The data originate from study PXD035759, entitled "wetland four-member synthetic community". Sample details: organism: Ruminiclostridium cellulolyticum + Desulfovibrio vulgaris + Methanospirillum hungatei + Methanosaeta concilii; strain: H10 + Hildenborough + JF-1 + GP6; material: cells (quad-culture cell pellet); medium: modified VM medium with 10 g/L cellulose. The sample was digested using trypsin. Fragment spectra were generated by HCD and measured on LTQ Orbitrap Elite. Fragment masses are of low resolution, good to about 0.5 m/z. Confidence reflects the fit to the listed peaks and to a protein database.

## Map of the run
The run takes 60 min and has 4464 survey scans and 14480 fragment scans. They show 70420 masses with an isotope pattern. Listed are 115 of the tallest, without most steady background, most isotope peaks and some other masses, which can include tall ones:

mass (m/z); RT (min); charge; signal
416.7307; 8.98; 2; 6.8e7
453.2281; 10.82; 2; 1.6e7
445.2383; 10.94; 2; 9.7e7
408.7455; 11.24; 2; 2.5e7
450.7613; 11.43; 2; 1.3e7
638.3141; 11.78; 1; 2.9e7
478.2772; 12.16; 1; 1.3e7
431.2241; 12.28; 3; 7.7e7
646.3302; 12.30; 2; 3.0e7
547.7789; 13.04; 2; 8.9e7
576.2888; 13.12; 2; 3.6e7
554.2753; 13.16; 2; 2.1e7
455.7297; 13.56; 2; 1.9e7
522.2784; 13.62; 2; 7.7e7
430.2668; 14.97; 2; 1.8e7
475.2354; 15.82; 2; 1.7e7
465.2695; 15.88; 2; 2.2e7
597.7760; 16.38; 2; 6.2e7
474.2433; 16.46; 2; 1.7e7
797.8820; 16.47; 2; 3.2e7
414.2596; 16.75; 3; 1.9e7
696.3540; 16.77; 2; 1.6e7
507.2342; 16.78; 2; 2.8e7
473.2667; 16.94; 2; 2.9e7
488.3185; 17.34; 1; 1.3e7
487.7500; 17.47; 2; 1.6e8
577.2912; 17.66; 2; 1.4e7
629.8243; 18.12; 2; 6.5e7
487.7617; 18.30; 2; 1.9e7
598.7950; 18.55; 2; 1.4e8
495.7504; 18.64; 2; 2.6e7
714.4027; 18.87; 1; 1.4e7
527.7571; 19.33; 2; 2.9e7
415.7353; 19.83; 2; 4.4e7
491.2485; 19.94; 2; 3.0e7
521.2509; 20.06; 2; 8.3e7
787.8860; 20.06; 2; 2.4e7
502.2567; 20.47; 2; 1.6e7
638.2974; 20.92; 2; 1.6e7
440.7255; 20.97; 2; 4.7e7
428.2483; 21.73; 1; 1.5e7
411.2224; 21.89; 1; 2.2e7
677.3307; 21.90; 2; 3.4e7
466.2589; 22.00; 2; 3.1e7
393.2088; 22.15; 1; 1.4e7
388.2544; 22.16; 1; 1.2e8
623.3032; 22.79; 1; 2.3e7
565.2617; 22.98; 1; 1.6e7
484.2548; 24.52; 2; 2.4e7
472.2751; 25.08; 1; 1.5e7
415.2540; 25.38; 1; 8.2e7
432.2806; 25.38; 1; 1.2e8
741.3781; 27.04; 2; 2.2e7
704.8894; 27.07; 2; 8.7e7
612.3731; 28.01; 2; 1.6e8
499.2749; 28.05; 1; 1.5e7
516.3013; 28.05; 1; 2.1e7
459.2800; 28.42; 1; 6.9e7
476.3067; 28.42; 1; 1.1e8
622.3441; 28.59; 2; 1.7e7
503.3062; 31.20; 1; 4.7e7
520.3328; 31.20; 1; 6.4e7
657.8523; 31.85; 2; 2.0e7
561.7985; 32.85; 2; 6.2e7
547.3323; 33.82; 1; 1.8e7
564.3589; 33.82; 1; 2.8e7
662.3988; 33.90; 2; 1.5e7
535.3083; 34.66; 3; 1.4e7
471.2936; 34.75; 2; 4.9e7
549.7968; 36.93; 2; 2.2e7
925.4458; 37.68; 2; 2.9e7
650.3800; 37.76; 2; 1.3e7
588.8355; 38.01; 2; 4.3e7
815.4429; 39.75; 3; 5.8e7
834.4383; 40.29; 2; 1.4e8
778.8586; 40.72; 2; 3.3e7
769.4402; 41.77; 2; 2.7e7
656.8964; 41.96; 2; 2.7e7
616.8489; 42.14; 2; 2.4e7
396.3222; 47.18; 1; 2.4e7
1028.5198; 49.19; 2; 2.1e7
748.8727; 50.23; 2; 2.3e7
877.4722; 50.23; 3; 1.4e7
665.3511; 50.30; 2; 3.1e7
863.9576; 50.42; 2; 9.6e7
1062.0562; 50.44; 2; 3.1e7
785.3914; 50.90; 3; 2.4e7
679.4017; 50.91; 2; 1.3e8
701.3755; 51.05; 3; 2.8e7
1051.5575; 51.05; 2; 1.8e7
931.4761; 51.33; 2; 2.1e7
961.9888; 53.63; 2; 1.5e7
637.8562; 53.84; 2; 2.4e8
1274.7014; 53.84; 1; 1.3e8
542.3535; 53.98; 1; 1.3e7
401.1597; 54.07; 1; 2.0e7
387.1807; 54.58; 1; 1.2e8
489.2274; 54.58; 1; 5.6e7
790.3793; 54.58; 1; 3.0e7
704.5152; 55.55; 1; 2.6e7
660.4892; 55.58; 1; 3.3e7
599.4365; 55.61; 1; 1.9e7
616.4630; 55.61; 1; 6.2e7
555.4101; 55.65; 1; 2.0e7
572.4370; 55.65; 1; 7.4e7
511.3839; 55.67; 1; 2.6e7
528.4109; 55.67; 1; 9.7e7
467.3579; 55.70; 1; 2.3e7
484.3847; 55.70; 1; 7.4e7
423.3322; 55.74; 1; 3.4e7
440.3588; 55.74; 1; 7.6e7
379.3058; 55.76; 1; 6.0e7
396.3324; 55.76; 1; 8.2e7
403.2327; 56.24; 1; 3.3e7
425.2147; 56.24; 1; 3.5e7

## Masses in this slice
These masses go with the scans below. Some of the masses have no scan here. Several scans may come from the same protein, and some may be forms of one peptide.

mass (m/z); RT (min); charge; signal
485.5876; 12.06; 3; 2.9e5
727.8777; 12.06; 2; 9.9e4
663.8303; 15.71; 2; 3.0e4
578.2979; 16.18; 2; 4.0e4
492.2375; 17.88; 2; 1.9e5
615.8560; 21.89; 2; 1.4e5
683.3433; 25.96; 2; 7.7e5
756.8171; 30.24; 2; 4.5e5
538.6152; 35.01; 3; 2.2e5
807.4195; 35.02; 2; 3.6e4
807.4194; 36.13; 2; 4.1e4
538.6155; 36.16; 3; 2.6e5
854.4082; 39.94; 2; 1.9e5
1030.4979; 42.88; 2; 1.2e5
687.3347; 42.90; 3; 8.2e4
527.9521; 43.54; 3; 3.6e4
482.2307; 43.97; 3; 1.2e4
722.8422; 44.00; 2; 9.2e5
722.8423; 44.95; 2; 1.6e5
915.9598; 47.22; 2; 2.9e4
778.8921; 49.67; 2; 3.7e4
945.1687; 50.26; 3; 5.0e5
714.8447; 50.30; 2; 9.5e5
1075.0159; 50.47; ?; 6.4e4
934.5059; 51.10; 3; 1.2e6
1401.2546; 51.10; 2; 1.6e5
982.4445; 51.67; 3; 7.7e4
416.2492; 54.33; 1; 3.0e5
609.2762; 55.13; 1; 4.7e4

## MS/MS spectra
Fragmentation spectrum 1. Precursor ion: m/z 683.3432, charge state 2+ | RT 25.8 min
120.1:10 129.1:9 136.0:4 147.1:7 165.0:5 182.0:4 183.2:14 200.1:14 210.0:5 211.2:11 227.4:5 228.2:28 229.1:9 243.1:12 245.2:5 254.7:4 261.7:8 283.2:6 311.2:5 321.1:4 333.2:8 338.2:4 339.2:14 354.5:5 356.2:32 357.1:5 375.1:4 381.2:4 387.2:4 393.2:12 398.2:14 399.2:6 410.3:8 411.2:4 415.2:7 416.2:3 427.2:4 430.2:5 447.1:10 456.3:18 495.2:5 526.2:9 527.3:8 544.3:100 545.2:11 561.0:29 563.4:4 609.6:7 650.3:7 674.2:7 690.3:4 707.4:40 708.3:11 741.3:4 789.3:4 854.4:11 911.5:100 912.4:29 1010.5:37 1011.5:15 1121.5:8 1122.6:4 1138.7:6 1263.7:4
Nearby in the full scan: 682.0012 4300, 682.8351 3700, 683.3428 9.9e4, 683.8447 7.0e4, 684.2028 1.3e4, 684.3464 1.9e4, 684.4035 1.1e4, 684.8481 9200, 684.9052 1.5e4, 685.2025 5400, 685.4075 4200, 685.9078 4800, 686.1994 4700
Marked peaks: y5 544.3, y8 911.5, y6 707.4, y9 1010.5, b3 356.2, y8 M+1 912.4, y10-H2O^2 561.0, b2 228.2, y8^2 456.3, y9 M+1 1011.5, b3-NH3 339.2, a2 200.1, b2-NH3 211.2, y7 854.4, y5 M+1 545.2, y6 M+1 708.3, imm(F) 120.1, y4 or y8-H2O^2 447.1, y1-H2O 129.1, y3 333.2, y10-NH3 1121.5, y1 147.1, y10 1138.7, y2-NH3 245.2, b2-H2O 210.0, y4-NH3 430.2, b5-NH3 495.2, b3 M+1 357.1, y10-NH3 M+1 1122.6, b3-H2O 338.2, imm(Y) 136.0, y6-NH3 690.3
Top candidate: LNQVGFYPNADK - firm

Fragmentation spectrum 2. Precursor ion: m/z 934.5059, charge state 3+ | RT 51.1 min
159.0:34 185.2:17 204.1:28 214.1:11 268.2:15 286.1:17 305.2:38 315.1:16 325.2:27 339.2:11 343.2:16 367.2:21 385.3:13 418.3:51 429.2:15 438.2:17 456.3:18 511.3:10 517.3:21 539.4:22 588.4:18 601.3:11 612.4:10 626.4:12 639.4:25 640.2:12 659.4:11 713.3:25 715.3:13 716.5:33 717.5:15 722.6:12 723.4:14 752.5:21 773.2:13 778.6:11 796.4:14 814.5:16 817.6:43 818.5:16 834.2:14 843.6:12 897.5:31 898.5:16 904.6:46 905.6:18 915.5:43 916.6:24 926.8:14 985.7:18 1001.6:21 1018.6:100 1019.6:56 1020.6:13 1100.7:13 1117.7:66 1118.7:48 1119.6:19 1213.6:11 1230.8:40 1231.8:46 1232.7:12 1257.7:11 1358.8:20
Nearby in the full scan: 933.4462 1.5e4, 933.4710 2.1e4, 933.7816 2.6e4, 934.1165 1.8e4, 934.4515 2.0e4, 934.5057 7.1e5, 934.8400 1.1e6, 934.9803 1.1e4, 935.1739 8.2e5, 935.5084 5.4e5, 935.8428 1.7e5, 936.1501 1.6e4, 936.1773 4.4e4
Marked peaks: y11 1018.6, y12 1117.7, y11 M+1 1019.6, y4 418.3, y12 M+1 1118.7, y10 904.6, y9 817.6, b10-H2O 915.5, y13 1230.8, y3 305.2, imm(W) 159.0, y8 716.5, y2 204.1, b8-H2O or b14-H2O^2 713.3, b10-H2O M+1 916.6, b6-H2O 539.4, y11-NH3 1001.6, y5 517.3, y14 1358.8, b5 456.3, y6 588.4, y19^2 985.7, b5-H2O 438.2, b3 286.1, b2 185.2, y9 M+1 818.5, b9-H2O 814.5, b3-H2O 268.2, y8 M+1 717.5, y15^2 773.2, y12-NH3 1100.7, b4 385.3, b7-H2O 626.4, b14^2 722.6, b13 1257.7, y7 659.4
Top candidate: IATVATSSTTPINWQLVNSTGAAVLTGK - firm

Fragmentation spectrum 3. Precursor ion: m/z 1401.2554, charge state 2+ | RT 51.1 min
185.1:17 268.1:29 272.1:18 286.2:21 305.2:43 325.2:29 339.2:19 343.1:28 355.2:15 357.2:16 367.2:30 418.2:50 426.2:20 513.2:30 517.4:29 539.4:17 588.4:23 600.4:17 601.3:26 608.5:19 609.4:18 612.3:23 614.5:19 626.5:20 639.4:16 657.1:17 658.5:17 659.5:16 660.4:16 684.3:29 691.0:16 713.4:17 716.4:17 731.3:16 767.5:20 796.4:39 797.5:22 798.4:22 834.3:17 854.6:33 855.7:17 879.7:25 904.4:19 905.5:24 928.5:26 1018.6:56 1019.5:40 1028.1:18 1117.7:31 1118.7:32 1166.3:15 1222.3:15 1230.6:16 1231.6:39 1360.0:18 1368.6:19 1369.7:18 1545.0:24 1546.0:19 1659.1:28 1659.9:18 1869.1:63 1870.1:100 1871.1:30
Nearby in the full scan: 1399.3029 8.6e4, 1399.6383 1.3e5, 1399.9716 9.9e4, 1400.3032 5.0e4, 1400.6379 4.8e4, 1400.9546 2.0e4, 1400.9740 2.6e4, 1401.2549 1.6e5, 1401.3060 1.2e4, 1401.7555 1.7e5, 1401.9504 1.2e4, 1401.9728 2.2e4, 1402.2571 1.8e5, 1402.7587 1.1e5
Same neutral mass as scan 2, in a different charge state and at about the same time. The peaks in common include scan 2's y4, y5, y6, y8, y10, y11, y12 and y13.
Marked peaks: y18 1869.1, y11 1018.6, y4 418.2, y3 305.2, y11 M+1 1019.5, y12 1117.7, b4-H2O 367.2, y5 517.4, b3-H2O 268.1, y16 1659.1, a10 905.5, y15 1545.0, y6 588.4, b3 286.2, b7-H2O 626.5, y10 904.4, y15 M+1 1546.0, y16 M+1 1659.9, b6-H2O 539.4, b8-H2O 713.4, b2 185.1, y8 716.4, b8 731.3, y13 1230.6, a4 357.2
Top candidate: IATVATSSTTPINWQLVNSTGAAVLTGK - firm

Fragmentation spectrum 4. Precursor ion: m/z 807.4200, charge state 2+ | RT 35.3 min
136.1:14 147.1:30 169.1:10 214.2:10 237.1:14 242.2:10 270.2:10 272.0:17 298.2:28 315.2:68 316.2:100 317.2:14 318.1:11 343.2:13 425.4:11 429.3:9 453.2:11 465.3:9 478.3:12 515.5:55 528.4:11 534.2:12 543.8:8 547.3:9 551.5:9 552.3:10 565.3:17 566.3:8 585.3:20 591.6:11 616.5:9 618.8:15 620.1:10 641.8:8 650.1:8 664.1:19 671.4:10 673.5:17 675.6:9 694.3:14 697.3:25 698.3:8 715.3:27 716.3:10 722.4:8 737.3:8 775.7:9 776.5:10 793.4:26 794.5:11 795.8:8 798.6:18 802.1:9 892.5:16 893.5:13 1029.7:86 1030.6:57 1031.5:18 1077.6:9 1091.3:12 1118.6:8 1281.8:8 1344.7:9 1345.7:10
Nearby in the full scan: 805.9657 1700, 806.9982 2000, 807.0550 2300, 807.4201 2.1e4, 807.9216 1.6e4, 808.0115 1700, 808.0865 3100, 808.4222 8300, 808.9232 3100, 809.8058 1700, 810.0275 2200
Marked peaks: y9 1029.7, y3 315.2, y9 M+1 1030.6, y9^2 515.5, y1 147.1, y3-NH3 298.2, y7 793.4, b5 585.3, precursor-H2O^2 798.6, y5 565.3, y8 892.5, imm(Y) 136.1, y6 694.3, y4 478.3, y7 M+1 794.5, b3 270.2, a3 242.2, y11 M+1 1345.7, y11 1344.7, y5-H2O 547.3, y5 M+1 566.3, b10-H2O 1118.6, b6 722.4
Top candidate: VGLPW(+31.99)HVVESYPAK - good

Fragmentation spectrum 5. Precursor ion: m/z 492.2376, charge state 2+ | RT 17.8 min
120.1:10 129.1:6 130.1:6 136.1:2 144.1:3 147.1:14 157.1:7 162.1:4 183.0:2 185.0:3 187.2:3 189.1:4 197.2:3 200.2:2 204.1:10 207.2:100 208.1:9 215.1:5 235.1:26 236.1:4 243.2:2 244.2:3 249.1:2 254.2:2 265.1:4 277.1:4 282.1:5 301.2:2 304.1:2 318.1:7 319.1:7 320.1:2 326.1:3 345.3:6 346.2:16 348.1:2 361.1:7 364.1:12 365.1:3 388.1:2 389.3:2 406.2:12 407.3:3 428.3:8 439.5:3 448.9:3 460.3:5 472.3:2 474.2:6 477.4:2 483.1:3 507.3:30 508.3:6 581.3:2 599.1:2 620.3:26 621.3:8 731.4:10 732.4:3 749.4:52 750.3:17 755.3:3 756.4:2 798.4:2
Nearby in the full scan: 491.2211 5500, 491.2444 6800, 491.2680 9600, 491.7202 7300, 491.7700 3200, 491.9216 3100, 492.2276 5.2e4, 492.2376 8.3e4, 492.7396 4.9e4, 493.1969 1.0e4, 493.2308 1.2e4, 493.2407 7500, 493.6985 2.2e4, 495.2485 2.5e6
Marked peaks: a2 207.2, y7 749.4, y5 507.3, y6 620.3, b2 235.1, y7 M+1 750.3, b3-H2O 346.2, y1 147.1, b3 364.1, y4 406.2, y7-H2O 731.4, imm(F) 120.1, y2 204.1, y6 M+1 621.3, y5 M+1 508.3, y1-H2O 129.1, y4 M+1 407.3, y2-NH3 187.2, b3 M+1 365.1, b4 477.4, y3-H2O 301.2
Top candidate: SFEITSDGK - firm

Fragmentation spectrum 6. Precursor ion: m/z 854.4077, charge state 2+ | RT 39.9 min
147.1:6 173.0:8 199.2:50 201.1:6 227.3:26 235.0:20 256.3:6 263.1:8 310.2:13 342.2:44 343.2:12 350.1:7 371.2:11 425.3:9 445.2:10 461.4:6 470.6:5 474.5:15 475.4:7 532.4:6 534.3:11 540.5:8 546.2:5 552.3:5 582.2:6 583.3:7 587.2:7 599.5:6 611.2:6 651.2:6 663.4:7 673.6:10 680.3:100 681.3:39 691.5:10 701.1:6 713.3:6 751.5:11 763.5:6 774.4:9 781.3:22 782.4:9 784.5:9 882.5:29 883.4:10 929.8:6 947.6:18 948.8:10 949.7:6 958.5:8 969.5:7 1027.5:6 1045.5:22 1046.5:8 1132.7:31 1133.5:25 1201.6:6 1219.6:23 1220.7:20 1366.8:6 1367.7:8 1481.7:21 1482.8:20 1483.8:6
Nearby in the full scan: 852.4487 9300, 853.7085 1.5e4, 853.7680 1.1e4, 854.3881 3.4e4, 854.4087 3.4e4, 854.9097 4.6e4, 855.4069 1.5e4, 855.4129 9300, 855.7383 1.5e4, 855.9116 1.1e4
Marked peaks: y6 680.3, a2 199.2, b3 342.2, y6 M+1 681.3, y10 1132.7, y8 882.5, b2 227.3, y10 M+1 1133.5, y11 1219.6, y9 1045.5, y7 781.3, y13 1481.7, y13 M+1 1482.8, y11 M+1 1220.7, y2 310.2, y8 M+1 883.4, y7 M+1 782.4, y3 425.3, y9 M+1 1046.5, y5 583.3, a4 461.4, y9-H2O 1027.5, y12 1366.8, y1 147.1, y11-H2O 1201.6, y7-H2O 763.5
Top candidate: IIDFSSYTTPGTDYK - firm

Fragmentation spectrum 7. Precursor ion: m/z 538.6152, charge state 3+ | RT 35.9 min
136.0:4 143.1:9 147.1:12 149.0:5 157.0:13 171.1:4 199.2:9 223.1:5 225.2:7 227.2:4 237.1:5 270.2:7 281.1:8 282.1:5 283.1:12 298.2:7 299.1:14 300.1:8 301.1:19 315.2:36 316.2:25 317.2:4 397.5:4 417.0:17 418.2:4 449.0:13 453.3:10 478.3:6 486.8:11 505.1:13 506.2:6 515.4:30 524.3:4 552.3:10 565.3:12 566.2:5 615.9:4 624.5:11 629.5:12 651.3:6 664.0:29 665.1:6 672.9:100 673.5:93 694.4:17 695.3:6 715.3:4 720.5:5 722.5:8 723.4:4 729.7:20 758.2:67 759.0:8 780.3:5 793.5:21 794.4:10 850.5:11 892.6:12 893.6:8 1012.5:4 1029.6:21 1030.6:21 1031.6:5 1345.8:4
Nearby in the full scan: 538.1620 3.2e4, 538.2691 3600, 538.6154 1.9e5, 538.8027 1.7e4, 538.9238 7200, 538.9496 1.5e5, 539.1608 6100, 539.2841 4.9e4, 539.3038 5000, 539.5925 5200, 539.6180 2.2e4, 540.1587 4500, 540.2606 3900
The same neutral mass as scan 4, in a different charge state. The peaks in common include scan 4's y3, y4, y5, y6, y7, y8, y9 and y9^2.
Marked peaks: y11^2 672.9, y13^2 758.2, y3 315.2, y9^2 515.4, y11-H2O^2 664.0, y9 1029.6, y7 793.5, y12^2 729.7, y6 694.4, b2 157.0, y11^3 449.0, y5 565.3, y8 892.6, y1 147.1, y12^3 486.8, y10^2 624.5, y7 M+1 794.4, b6 722.5, y8 M+1 893.6, b3 270.2, y3-NH3 298.2, y6 M+1 695.3, y4 478.3, y12-H2O^2 720.5, y5 M+1 566.2, b6 M+1 723.4, imm(Y) 136.0, y9-NH3 1012.5, y7^2 397.5
Top candidate: VGLPW(+31.99)HVVESYPAK - good

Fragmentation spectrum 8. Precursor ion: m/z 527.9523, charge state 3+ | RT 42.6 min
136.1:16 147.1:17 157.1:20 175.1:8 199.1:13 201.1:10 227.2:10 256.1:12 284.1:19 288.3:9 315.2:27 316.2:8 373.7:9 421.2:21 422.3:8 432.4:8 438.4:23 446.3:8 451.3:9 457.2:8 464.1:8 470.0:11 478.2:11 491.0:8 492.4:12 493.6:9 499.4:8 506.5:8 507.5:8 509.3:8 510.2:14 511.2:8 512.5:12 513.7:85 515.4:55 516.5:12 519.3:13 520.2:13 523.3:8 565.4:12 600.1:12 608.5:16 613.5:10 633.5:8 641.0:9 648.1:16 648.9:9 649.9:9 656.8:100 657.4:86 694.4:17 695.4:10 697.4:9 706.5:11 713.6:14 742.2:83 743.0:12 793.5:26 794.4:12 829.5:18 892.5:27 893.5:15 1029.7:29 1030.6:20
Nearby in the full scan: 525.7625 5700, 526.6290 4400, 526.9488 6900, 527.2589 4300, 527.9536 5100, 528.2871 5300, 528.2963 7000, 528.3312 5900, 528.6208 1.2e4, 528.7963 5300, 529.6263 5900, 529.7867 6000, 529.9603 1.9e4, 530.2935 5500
Compared with scan 7, this peptide measures about 31.99 Da lighter. Recurring here: scan 7's y3, y4, y5, y6, y7, y8, y9 and y9^2. Shifted by that mass, divided by the ion's charge: that scan's y10^2 to 608.5, y11^2 to 656.8, y12^2 to 713.6, y13^2 to 742.2.
Marked peaks: y11^2 656.8, y13^2 742.2, y9^2 515.4, y9 1029.7, y3 315.2, y8 892.5, y7 793.5, y9 M+1 1030.6, b2 157.1, y1 147.1, y6 694.4, imm(Y) 136.1, y10^2 608.5, y8 M+1 893.5, y12^2 713.6, y5 565.4, y7 M+1 794.4, y4 478.2, y6 M+1 695.4, b9^2 509.3
Top candidate: VGLPWHVVESYPAK - firm

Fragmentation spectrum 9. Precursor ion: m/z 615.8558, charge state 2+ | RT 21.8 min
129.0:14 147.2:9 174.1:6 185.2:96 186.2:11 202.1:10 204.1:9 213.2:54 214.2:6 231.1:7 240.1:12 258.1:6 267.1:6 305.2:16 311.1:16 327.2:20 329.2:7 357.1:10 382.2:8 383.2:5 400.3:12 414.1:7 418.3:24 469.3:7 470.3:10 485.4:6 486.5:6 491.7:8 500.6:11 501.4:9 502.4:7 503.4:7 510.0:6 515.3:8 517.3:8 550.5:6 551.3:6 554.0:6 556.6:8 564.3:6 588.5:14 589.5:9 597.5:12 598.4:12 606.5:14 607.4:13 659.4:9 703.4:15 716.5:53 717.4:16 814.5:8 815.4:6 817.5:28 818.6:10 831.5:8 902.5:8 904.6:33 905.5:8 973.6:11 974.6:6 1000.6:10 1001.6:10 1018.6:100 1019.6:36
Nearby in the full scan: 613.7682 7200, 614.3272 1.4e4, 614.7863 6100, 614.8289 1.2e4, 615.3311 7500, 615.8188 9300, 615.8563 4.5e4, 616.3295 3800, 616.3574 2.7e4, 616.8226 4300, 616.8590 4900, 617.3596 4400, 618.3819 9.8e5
Against scan 2, the neutral mass is about 1570.80 Da lighter. The peaks in common include scan 2's y4, y5, y6, y7, y8, y9, y10 and y11.
Marked peaks: y11 1018.6, a2 185.2, b2 213.2, y8 716.5, y11 M+1 1019.6, y10 904.6, y9 817.5, y4 418.3, b3 327.2, y3 305.2, y8 M+1 717.4, y6 588.5, y4-H2O or y9-H2O^2 400.3, y9 M+1 818.6, y11-H2O 1000.6, y2 204.1, y7 659.4, y1 147.2, y5 517.3, y10 M+1 905.5, b5 515.3, b4 414.1, y11^2 510.0, y12-H2O^2 550.5
Top candidate: LVNSTGAAVLTGK - firm

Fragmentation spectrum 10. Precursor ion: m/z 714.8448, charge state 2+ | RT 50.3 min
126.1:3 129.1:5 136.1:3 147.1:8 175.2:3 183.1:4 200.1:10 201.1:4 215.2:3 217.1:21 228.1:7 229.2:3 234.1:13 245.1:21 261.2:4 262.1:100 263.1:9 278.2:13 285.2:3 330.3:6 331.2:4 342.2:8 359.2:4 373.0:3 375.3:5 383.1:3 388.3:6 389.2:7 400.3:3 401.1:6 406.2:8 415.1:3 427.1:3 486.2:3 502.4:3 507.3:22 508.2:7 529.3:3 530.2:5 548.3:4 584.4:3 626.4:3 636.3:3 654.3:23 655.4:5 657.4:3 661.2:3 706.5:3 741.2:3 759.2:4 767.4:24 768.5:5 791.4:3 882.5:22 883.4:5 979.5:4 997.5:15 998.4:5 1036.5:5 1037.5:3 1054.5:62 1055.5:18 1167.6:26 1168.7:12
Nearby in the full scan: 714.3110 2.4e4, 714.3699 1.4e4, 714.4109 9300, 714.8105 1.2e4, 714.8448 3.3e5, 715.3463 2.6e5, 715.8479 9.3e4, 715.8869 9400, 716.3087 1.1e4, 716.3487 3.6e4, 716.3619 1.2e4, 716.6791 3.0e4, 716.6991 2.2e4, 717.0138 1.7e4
Marked peaks: b2 262.1, y9 1054.5, y10 1167.6, y6 767.4, y5 654.3, y4 507.3, y7 882.5, b2-NH3 245.1, y9 M+1 1055.5, y8 997.5, a2 234.1, y2 278.2, y10 M+1 1168.7, y3 406.2, y1 147.1, y3-NH3 389.2, y4 M+1 508.2, y3-H2O 388.3, y7 M+1 883.4, y8 M+1 998.4, b5-NH3 530.2, y9-H2O 1036.5, y6 M+1 768.5, y5 M+1 655.4, b3 375.3, y1-H2O 129.1, y2-NH3 261.2, y8-H2O 979.5, b4-NH3 415.1, y10^2 584.4, y5-H2O 636.3, b5-H2O 529.3
Top candidate: FNIGDDLFTQMK - firm

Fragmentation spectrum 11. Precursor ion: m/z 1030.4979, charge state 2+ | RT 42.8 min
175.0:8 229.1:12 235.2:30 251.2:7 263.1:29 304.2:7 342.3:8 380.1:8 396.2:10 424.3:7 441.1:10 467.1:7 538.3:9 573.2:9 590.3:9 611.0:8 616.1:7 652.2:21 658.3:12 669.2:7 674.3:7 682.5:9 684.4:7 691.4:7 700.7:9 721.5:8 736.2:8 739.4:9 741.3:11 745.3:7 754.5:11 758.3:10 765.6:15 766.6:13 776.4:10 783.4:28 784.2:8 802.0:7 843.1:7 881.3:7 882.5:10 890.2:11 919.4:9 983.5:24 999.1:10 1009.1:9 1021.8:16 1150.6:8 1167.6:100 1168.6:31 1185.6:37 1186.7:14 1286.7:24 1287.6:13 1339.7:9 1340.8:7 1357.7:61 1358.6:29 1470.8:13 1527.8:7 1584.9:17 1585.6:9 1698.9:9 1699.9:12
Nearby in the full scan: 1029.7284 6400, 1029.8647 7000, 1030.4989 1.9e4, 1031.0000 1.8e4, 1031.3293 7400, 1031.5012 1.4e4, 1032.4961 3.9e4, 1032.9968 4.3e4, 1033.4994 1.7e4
Marked peaks: y9-H2O 1167.6, y11 1357.7, y9 1185.6, y9-H2O M+1 1168.6, a2 235.2, y11 M+1 1358.6, b2 263.1, y6 783.4, y10 1286.7, y8 983.5, y14 1584.9, precursor-H2O^2 1021.8, y9 M+1 1186.7, y12 1470.8, y10 M+1 1287.6, y15 M+1 1699.9, y7 882.5, y4 538.3, b6-NH3 573.2, y15 1698.9, b6 590.3, y11-H2O 1339.7, y12^2 736.2, y6 M+1 784.2, y3 467.1, y2 304.2, y11-H2O M+1 1340.8, y13 1527.8
Top candidate: YVVNGGIATW(+15.99)TVMNAYER - good; or YVVNGGIATWTVM(+15.99)NAYER - speculative
The doubt is over which residue is modified.

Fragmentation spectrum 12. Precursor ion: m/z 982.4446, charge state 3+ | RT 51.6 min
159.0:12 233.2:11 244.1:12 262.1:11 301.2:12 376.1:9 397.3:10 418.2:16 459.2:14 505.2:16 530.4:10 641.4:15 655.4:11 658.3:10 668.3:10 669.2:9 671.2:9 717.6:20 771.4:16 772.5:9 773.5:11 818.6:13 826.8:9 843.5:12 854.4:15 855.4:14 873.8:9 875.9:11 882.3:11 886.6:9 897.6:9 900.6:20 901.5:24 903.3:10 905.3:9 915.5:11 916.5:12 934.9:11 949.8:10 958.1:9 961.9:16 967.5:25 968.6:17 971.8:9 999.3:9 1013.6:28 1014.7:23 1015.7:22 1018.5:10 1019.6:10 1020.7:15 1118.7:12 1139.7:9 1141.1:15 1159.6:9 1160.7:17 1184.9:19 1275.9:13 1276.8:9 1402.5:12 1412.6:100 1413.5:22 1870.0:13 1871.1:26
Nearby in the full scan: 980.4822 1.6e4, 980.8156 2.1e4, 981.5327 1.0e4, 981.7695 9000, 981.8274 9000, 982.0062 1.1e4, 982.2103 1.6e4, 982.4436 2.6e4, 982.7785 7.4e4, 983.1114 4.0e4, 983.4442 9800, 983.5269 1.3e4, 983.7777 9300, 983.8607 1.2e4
Marked peaks: y9 1013.6, y8 900.6, y10 1160.7, b4 505.2, y7 771.4, y6-NH3 641.4, b6 854.4, y4 459.2, imm(W) 159.0, y2 244.1, a2 233.2, y6 658.3, b5 668.3, y5 530.4, y7 M+1 772.5, b14-H2O^2 958.1, y18^2 1139.7, b3 376.1
Top candidate: PYDEYWNM(+15.99)NQQWNFLELQANTPK - good

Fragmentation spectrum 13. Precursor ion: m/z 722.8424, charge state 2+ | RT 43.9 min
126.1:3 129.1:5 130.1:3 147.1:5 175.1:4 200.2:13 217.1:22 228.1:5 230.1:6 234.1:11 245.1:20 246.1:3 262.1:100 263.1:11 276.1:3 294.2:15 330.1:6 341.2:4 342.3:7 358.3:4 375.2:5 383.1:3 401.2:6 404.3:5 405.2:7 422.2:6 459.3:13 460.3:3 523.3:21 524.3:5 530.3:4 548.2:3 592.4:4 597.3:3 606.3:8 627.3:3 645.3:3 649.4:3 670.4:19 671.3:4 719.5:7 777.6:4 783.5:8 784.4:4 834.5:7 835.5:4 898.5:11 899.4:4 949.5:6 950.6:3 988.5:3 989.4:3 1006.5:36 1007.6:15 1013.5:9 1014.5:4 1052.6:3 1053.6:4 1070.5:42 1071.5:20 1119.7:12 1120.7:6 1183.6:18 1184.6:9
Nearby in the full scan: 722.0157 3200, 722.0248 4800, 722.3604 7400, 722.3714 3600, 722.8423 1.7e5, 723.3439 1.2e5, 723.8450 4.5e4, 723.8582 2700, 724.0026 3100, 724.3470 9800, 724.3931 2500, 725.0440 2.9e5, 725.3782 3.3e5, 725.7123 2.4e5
Compared with scan 10, the neutral mass is about 16.00 Da heavier. Shared peaks include that scan's b2, b3 and y1. Moved by the same mass: scan 10's y2 to 294.2, y3 to 422.2, y4 to 523.3, y5 to 670.4, y6 to 783.5.
Marked peaks: b2 262.1, y9 1070.5, b9-NH3 1006.5, y4 523.3, b2-NH3 245.1, y9 M+1 1071.5, y5 670.4, y10 1183.6, y2 294.2, b9-NH3 M+1 1007.6, y7 898.5, a2 234.1, y10 M+1 1184.6, y8 1013.5, y6 783.5, y3-NH3 405.2, y3 422.2, y1-H2O 129.1, b3 375.2, y4 M+1 524.3, y1 147.1, b5-NH3 530.3, b3-NH3 358.3, y10^2 592.4, y7 M+1 899.4, y6 M+1 784.4, y5 M+1 671.3, y9-NH3 1053.6, y8 M+1 1014.5, y2-H2O 276.1, b6-NH3 645.3, y11^2 649.4, y9-H2O 1052.6
Top candidate: FNIGDDLFTQM(+15.99)K - firm

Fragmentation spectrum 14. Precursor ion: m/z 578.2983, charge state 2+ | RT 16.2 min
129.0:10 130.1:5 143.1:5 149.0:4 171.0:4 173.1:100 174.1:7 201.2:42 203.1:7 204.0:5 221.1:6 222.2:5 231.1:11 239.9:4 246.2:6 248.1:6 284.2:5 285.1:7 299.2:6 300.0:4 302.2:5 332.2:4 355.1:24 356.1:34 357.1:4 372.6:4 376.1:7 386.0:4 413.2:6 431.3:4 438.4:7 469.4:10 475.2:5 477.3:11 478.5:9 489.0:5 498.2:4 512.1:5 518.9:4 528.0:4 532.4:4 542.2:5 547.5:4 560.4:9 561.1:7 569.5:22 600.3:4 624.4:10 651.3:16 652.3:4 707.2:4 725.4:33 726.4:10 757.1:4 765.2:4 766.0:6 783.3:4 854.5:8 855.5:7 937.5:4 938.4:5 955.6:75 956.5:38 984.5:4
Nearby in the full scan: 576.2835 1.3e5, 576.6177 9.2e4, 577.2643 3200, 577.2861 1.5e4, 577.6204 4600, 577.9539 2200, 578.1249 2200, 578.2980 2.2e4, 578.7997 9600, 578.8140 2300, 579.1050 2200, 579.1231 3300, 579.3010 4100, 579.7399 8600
Marked peaks: a2 173.1, y8 955.6, b2 201.2, y8 M+1 956.5, y6 725.4, precursor-H2O^2 569.5, a6 651.3, y2-NH3 231.1, y4 477.3, y8-H2O^2 469.4, y1-H2O 129.0, y6 M+1 726.4, y5 624.4, y7 854.5, y3 376.1, y2 248.1, b4-H2O 413.2, b3 302.2, b3-H2O 284.2, y8-H2O 937.5, b4 431.3, b5 532.4
Top candidate: TVTQ(+0.98)TFTQTK - firm

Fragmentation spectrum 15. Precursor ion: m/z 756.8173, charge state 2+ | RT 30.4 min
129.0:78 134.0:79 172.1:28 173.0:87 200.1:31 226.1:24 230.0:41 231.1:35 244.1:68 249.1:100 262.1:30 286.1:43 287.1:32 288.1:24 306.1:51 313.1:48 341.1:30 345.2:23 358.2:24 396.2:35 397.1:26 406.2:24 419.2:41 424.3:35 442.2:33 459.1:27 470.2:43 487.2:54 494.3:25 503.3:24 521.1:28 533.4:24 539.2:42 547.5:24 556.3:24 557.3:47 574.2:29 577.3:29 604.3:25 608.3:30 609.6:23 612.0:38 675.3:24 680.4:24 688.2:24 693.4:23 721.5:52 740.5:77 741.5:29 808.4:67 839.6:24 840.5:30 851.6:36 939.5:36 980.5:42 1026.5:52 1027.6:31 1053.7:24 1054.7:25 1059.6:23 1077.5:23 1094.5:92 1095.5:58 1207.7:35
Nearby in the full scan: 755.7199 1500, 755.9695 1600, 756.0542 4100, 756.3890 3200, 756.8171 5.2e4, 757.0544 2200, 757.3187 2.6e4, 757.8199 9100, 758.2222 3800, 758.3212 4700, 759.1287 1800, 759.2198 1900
Marked peaks: y2 249.1, b10 1094.5, y1 134.0, b2 129.0, b3 244.1, y7 808.4, b10 M+1 1095.5, b5 487.2, y9 1026.5, y13^2 721.5, y3 306.1, y8^2 or b5-NH3 470.2, b9 980.5, y4 419.2, y8 939.5, b11 1207.7, y9 M+1 1027.6, b4-NH3 341.1, b6 574.2, a5 459.1, b11^2 604.3, y5 533.4, b4 358.2, b6-H2O 556.3, y6 680.4, b3-H2O 226.1, b7-NH3 688.2, b10-NH3 1077.5
Top candidate: AGDNESMKFNIGDD - firm

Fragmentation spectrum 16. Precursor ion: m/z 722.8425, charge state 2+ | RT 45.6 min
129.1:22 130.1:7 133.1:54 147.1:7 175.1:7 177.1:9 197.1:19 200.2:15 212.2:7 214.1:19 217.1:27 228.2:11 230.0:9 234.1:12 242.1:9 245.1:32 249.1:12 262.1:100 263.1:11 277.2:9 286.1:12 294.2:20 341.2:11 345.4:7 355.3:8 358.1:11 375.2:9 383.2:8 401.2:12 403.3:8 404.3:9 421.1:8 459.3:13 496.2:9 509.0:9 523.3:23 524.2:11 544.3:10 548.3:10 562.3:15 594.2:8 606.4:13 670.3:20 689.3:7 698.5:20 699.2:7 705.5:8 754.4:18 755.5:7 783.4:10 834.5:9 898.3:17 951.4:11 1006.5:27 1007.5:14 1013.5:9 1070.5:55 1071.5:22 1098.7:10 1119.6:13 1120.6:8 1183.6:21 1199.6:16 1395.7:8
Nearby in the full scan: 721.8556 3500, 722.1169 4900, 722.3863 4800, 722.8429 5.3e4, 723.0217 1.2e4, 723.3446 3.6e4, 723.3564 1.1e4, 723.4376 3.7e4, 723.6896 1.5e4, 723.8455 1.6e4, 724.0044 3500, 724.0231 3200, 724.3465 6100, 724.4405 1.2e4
The same precursor as scan 13, but 2 min later. Recurring here: scan 13's y2, y4, y5, y6, y7, y8, y9 and y10.
Marked peaks: b2 262.1, y9 1070.5, b2-NH3 245.1, b9-NH3 1006.5, y4 523.3, y9 M+1 1071.5, y1-H2O 129.1, y10 1183.6, y2 294.2, y5 670.3, y7 898.3, b9-NH3 M+1 1007.5, a2 234.1, b3-NH3 358.1, y6 783.4, y2-NH3 277.2, b3 375.2, a4 404.3, y8 1013.5, y1 147.1
Top candidate: FNIGDDLFTQM(+15.99)K - firm

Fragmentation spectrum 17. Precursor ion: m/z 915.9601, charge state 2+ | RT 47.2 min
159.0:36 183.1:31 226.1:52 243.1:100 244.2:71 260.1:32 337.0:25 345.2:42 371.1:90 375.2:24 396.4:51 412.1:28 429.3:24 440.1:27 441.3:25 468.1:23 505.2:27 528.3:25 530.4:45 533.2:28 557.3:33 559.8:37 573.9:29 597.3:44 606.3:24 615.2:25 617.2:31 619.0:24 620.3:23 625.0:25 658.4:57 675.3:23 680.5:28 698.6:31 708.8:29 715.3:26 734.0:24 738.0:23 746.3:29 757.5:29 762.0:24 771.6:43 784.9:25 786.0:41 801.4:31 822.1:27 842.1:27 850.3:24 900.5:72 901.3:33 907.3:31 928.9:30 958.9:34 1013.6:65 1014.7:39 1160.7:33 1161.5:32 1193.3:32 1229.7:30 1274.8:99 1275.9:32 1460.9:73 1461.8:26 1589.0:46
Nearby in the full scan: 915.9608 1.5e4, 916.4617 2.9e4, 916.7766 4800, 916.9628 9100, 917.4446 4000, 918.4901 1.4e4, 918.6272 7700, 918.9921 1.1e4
Against scan 12, the neutral mass is about 1114.41 Da lighter. The peaks in common include that scan's y5, y6, y7, y8, y9 and y10.
Marked peaks: b2 243.1, y11 1274.8, b3 371.1, y12 1460.9, y8 900.5, y9 1013.6, y6 658.4, b2-NH3 226.1, y13 1589.0, y5 530.4, y7 771.6, y3 345.2, y9 M+1 1014.7, imm(W) 159.0, b4 557.3, y8 M+1 901.3, y10 1160.7, y11 M+1 1275.9, precursor-H2O^2 907.3, b6-NH3 801.4, y12 M+1 1461.8
Top candidate: NQQWNFLELQANTPK - firm

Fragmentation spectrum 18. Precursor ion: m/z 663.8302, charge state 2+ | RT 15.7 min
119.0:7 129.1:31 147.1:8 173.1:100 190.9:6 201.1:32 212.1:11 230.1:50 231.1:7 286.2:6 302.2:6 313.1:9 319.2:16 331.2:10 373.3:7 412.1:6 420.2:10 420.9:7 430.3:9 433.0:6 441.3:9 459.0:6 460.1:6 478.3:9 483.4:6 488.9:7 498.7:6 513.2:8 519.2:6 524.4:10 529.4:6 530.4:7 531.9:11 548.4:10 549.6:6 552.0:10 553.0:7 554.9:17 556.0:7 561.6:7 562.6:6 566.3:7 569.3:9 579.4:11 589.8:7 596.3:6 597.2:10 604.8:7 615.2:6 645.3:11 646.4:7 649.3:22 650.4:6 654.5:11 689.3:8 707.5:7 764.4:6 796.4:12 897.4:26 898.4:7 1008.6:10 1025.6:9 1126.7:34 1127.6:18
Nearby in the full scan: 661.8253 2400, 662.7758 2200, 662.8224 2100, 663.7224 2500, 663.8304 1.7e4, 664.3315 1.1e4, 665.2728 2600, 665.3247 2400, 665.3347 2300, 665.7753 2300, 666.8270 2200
Against scan 14, the neutral mass is about 171.06 Da heavier. The peaks in common include that scan's b2. Moved by the same mass: scan 14's y7 to 1025.6 (y9 here), y8 to 1126.7 (y10 here).
Marked peaks: a2 173.1, y10 1126.7, b2 201.1, y8 897.4, y6 649.3, y10 M+1 1127.6, y10-H2O^2 554.9, y3 319.2, y7 796.4, y5 548.4, y4 420.2, b9 1008.6, y9 1025.6, b4 430.3, y8 M+1 898.4, y2 190.9, b4-H2O 412.1
Top candidate: TVTQTFTQTKGD - firm

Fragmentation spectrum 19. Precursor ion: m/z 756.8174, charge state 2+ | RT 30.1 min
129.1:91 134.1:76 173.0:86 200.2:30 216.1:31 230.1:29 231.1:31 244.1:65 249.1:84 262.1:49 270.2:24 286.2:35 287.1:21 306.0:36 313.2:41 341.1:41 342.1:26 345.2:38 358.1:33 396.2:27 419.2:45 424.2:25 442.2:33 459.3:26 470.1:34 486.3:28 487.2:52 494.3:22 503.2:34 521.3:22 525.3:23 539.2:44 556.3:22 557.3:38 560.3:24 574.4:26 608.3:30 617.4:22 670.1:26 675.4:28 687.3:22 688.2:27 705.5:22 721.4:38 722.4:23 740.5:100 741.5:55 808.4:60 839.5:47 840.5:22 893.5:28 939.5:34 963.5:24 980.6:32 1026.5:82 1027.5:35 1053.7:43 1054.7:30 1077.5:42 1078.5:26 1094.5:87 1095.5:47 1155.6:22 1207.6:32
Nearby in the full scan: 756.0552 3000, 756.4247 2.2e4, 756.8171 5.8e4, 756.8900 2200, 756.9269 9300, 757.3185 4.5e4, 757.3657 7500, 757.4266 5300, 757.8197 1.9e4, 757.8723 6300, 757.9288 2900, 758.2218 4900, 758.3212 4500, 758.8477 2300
The same precursor as scan 15 and at about the same time. The peaks in common include scan 15's y1, y2, y3, y4, y7, y8, y9 and y13^2.
Marked peaks: b2 129.1, b10 1094.5, y2 249.1, y9 1026.5, y1 134.1, b3 244.1, y7 808.4, b5 487.2, b10 M+1 1095.5, y4 419.2, b4-NH3 341.1, y13^2 721.4, b6-NH3 557.3, y3 306.0, y9 M+1 1027.5, b5-NH3 or y8^2 470.1, y8 939.5, b4 358.1, b9 980.6, b11 1207.6, a3 216.1, b7-NH3 688.2, b6 574.4, y10 1155.6, b7-H2O 687.3, b6-H2O 556.3
Top candidate: AGDNESMKFNIGDD - firm

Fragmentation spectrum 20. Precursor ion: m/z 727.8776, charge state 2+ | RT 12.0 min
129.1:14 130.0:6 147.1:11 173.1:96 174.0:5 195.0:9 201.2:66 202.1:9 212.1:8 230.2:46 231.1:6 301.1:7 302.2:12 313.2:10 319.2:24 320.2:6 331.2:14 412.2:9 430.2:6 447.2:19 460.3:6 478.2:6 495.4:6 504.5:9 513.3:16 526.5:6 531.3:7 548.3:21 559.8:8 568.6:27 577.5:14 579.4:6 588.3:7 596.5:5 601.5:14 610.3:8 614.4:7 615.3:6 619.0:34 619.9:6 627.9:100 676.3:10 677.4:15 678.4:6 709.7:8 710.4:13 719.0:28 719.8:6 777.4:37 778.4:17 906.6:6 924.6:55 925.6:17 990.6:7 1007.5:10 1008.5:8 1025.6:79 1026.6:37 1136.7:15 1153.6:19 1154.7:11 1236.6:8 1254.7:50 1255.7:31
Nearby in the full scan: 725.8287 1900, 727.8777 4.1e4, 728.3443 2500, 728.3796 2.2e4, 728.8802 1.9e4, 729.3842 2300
Against scan 18, the neutral mass is about 128.09 Da heavier. Shared peaks include that scan's b2. Shifted by that mass: scan 18's b9 to 1136.7 (b10 here), y2 to 319.2 (y3 here), y3 to 447.2 (y4 here), y4 to 548.3 (y5 here), y5 to 676.3 (y6 here).
Marked peaks: y11^2 627.9, a2 173.1, y9 1025.6, b2 201.2, y8 924.6, y11 1254.7, y7 777.4, y9 M+1 1026.6, y11-H2O^2 619.0, y11 M+1 1255.7, precursor-H2O^2 719.0, y3 319.2, y5 548.3, y10 1153.6, y4 447.2, y8 M+1 925.6, y7 M+1 778.4, b5-H2O 513.3, b10 1136.7, y12^2 677.4, y1-H2O 129.1, y10^2 577.5, b3 302.2, y10 M+1 1154.7, y1 147.1, y9-H2O 1007.5, y6 676.3, b4-H2O 412.2, y9-H2O^2 504.5, y11-H2O 1236.6, y3-H2O 301.1, b9-H2O 990.6, b6 678.4, y8-H2O 906.6
Top candidate: TVTQTFTQTKGDK - firm

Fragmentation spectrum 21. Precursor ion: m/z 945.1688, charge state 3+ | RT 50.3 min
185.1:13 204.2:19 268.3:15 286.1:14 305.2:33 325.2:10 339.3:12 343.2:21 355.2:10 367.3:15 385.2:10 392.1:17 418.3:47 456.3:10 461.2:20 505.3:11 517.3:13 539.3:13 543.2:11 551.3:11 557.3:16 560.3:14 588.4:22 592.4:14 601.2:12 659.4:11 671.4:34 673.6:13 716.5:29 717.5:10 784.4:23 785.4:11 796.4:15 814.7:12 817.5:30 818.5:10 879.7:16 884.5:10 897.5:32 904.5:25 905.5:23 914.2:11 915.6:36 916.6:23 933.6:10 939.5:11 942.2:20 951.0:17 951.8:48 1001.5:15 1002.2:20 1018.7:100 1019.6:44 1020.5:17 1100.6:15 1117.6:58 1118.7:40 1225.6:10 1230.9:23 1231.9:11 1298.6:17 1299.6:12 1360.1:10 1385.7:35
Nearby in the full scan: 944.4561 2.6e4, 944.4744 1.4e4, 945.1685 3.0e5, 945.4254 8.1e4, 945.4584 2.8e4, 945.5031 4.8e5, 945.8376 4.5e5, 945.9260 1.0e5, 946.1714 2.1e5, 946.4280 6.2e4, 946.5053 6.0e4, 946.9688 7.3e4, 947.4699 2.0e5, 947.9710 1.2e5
Compared with scan 3, the neutral mass is about 31.99 Da heavier. The peaks in common include that scan's y4, y5, y6, y8, y10, y11, y12 and y13.
Marked peaks: y11 1018.7, y12 1117.6, y4 418.3, y11 M+1 1019.6, y12 M+1 1118.7, b10-H2O 915.6, y3 305.2, y9 817.5, y8 716.5, y10 904.5, y13 1230.9, b10-H2O M+1 916.6, y6 588.4, y18-H2O^2 942.2, y2 204.2, y18^2 951.0, b6 557.3, y12-NH3 1100.6, b4-H2O 367.3, y19^2 or y11-NH3 1001.5, b3-H2O 268.3, b6-H2O 539.3, y5 517.3, b2 185.1, y13 M+1 1231.9, precursor-H2O^3 939.5, y7 659.4, b10 933.6, b4 385.2, y9 M+1 818.5, b5 456.3, y8 M+1 717.5
Top candidate: IATVATSSTTPINW(+31.99)QLVNSTGAAVLTGK - fair

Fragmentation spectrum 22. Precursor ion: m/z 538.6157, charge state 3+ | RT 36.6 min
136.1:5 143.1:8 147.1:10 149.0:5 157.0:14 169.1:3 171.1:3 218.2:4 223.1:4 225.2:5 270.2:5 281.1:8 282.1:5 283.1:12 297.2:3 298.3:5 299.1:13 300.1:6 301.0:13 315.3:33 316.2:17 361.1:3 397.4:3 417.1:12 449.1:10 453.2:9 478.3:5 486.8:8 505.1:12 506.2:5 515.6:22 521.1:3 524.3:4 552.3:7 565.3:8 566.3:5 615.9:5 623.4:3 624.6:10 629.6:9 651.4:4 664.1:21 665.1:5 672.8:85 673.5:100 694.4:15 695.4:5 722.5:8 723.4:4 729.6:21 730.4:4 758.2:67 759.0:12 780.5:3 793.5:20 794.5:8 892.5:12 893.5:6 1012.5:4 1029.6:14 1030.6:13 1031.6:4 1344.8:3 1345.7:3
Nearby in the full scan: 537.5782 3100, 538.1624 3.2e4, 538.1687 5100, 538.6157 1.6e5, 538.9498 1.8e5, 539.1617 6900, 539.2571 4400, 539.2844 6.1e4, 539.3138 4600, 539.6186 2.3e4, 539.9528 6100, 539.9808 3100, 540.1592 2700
Same neutral mass as scan 4, at another charge. Shared peaks include scan 4's y4, y5, y6, y7, y8, y9, y9^2 and y11.
Marked peaks: y11^2 672.8, y13^2 758.2, y3 315.3, y9^2 515.6, y12^2 729.6, y11-H2O^2 664.1, y7 793.5, y6 694.4, b2 157.0, y9 1029.6, y5^2 283.1, y8 892.5, y10^2 624.6, y1 147.1, y11^3 449.1, y5 565.3, y7 M+1 794.5, b6 722.5, y8 M+1 893.5, b3 270.2, y6 M+1 695.4, y3-NH3 298.3, imm(Y) 136.1, y4 478.3, y9-NH3 1012.5, b6 M+1 723.4, y2 218.2, y11 1344.8, y3-H2O 297.2, y7^2 397.4, y11 M+1 1345.7
Top candidate: VGLPW(+31.99)HVVESYPAK - good

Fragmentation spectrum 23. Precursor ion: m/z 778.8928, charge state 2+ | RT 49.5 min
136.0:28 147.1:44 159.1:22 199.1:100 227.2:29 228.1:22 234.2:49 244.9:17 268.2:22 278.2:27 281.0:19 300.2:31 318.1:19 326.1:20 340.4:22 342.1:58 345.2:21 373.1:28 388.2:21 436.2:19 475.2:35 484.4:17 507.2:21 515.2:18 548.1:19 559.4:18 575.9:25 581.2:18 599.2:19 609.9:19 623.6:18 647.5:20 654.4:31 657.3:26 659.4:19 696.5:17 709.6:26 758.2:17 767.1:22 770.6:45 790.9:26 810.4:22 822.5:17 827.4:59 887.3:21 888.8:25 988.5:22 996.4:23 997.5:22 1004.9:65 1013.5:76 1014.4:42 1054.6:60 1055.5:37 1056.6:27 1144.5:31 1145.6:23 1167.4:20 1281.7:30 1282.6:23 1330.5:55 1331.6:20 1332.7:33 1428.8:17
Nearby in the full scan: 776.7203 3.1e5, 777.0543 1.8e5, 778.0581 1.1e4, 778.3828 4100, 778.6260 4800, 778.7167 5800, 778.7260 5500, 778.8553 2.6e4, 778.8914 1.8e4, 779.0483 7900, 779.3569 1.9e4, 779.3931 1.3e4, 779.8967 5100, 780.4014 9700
Against scan 10, the neutral mass is about 128.10 Da heavier. Recurring here: that scan's y1, y2, y4, y5, y8 and y9.
Marked peaks: y9 1054.6, y1 147.1, y9 M+1 1055.5, y5 654.4, y11 1281.7, y2 278.2, y11 M+1 1282.6, y8 997.5, y4 507.2, y3-H2O 388.2, y12 1428.8
Top candidate: KFNIGDDLFTQMK - firm

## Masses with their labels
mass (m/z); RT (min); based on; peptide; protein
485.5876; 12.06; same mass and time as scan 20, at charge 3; TVTQTFTQTKGDK; Glucanase (B8I7V4)
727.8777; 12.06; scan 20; TVTQTFTQTKGDK; Glucanase (B8I7V4)
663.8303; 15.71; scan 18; TVTQTFTQTKGD; Glucanase (B8I7V4)
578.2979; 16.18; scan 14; TVTQ(+0.98)TFTQTK; Glucanase (B8I7V4)
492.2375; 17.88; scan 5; SFEITSDGK; Glucanase (B8I7V4)
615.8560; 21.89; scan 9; LVNSTGAAVLTGK; Glucanase (B8I7V4)
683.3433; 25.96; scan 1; LNQVGFYPNADK; Glucanase (B8I7V4)
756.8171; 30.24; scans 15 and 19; AGDNESMKFNIGDD; Glucanase (B8I7V4)
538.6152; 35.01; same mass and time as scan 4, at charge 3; VGLPW(+31.99)HVVESYPAK; Glucanase (B8I7V4)
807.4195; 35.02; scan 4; VGLPW(+31.99)HVVESYPAK; Glucanase (B8I7V4)
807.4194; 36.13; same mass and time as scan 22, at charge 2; VGLPW(+31.99)HVVESYPAK; Glucanase (B8I7V4)
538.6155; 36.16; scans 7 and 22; VGLPW(+31.99)HVVESYPAK; Glucanase (B8I7V4)
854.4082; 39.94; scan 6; IIDFSSYTTPGTDYK; Glucanase (B8I7V4)
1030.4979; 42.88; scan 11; YVVNGGIATW(+15.99)TVMNAYER (site uncertain); Glucanase (B8I7V4)
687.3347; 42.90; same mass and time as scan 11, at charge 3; YVVNGGIATW(+15.99)TVMNAYER (site uncertain); Glucanase (B8I7V4)
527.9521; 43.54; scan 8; VGLPWHVVESYPAK; Glucanase (B8I7V4)
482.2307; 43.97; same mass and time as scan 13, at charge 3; FNIGDDLFTQM(+15.99)K; Glucanase (B8I7V4)
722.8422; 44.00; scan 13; FNIGDDLFTQM(+15.99)K; Glucanase (B8I7V4)
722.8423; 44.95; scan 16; FNIGDDLFTQM(+15.99)K; Glucanase (B8I7V4)
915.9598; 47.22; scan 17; NQQWNFLELQANTPK; Glucanase (B8I7V4)
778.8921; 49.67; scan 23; KFNIGDDLFTQMK; Glucanase (B8I7V4)
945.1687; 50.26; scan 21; IATVATSSTTPINW(+31.99)QLVNSTGAAVLTGK (uncertain); Glucanase (B8I7V4), if the peptide is right
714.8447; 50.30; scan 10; FNIGDDLFTQMK; Glucanase (B8I7V4)
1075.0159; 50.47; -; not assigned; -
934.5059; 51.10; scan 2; IATVATSSTTPINWQLVNSTGAAVLTGK; Glucanase (B8I7V4)
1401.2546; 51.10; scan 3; IATVATSSTTPINWQLVNSTGAAVLTGK; Glucanase (B8I7V4)
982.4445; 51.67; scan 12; PYDEYWNM(+15.99)NQQWNFLELQANTPK; Glucanase (B8I7V4)
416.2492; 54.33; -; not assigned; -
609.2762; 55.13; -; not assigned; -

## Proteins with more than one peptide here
- Scans 1, 2, 3, 4, 5, 6, 7, 8, 9, 10, 11, 12, 13, 14, 15, 16, 17, 18, 19, 20, 22 and 23: 15 peptides of Glucanase (Ccel_0732, B8I7V4). These scans cover residues 45-58, 60-68, 126-161, 218-257, 273-287, 297-316 and 382-399 of its 885 residues. Scan 21 may belong here too.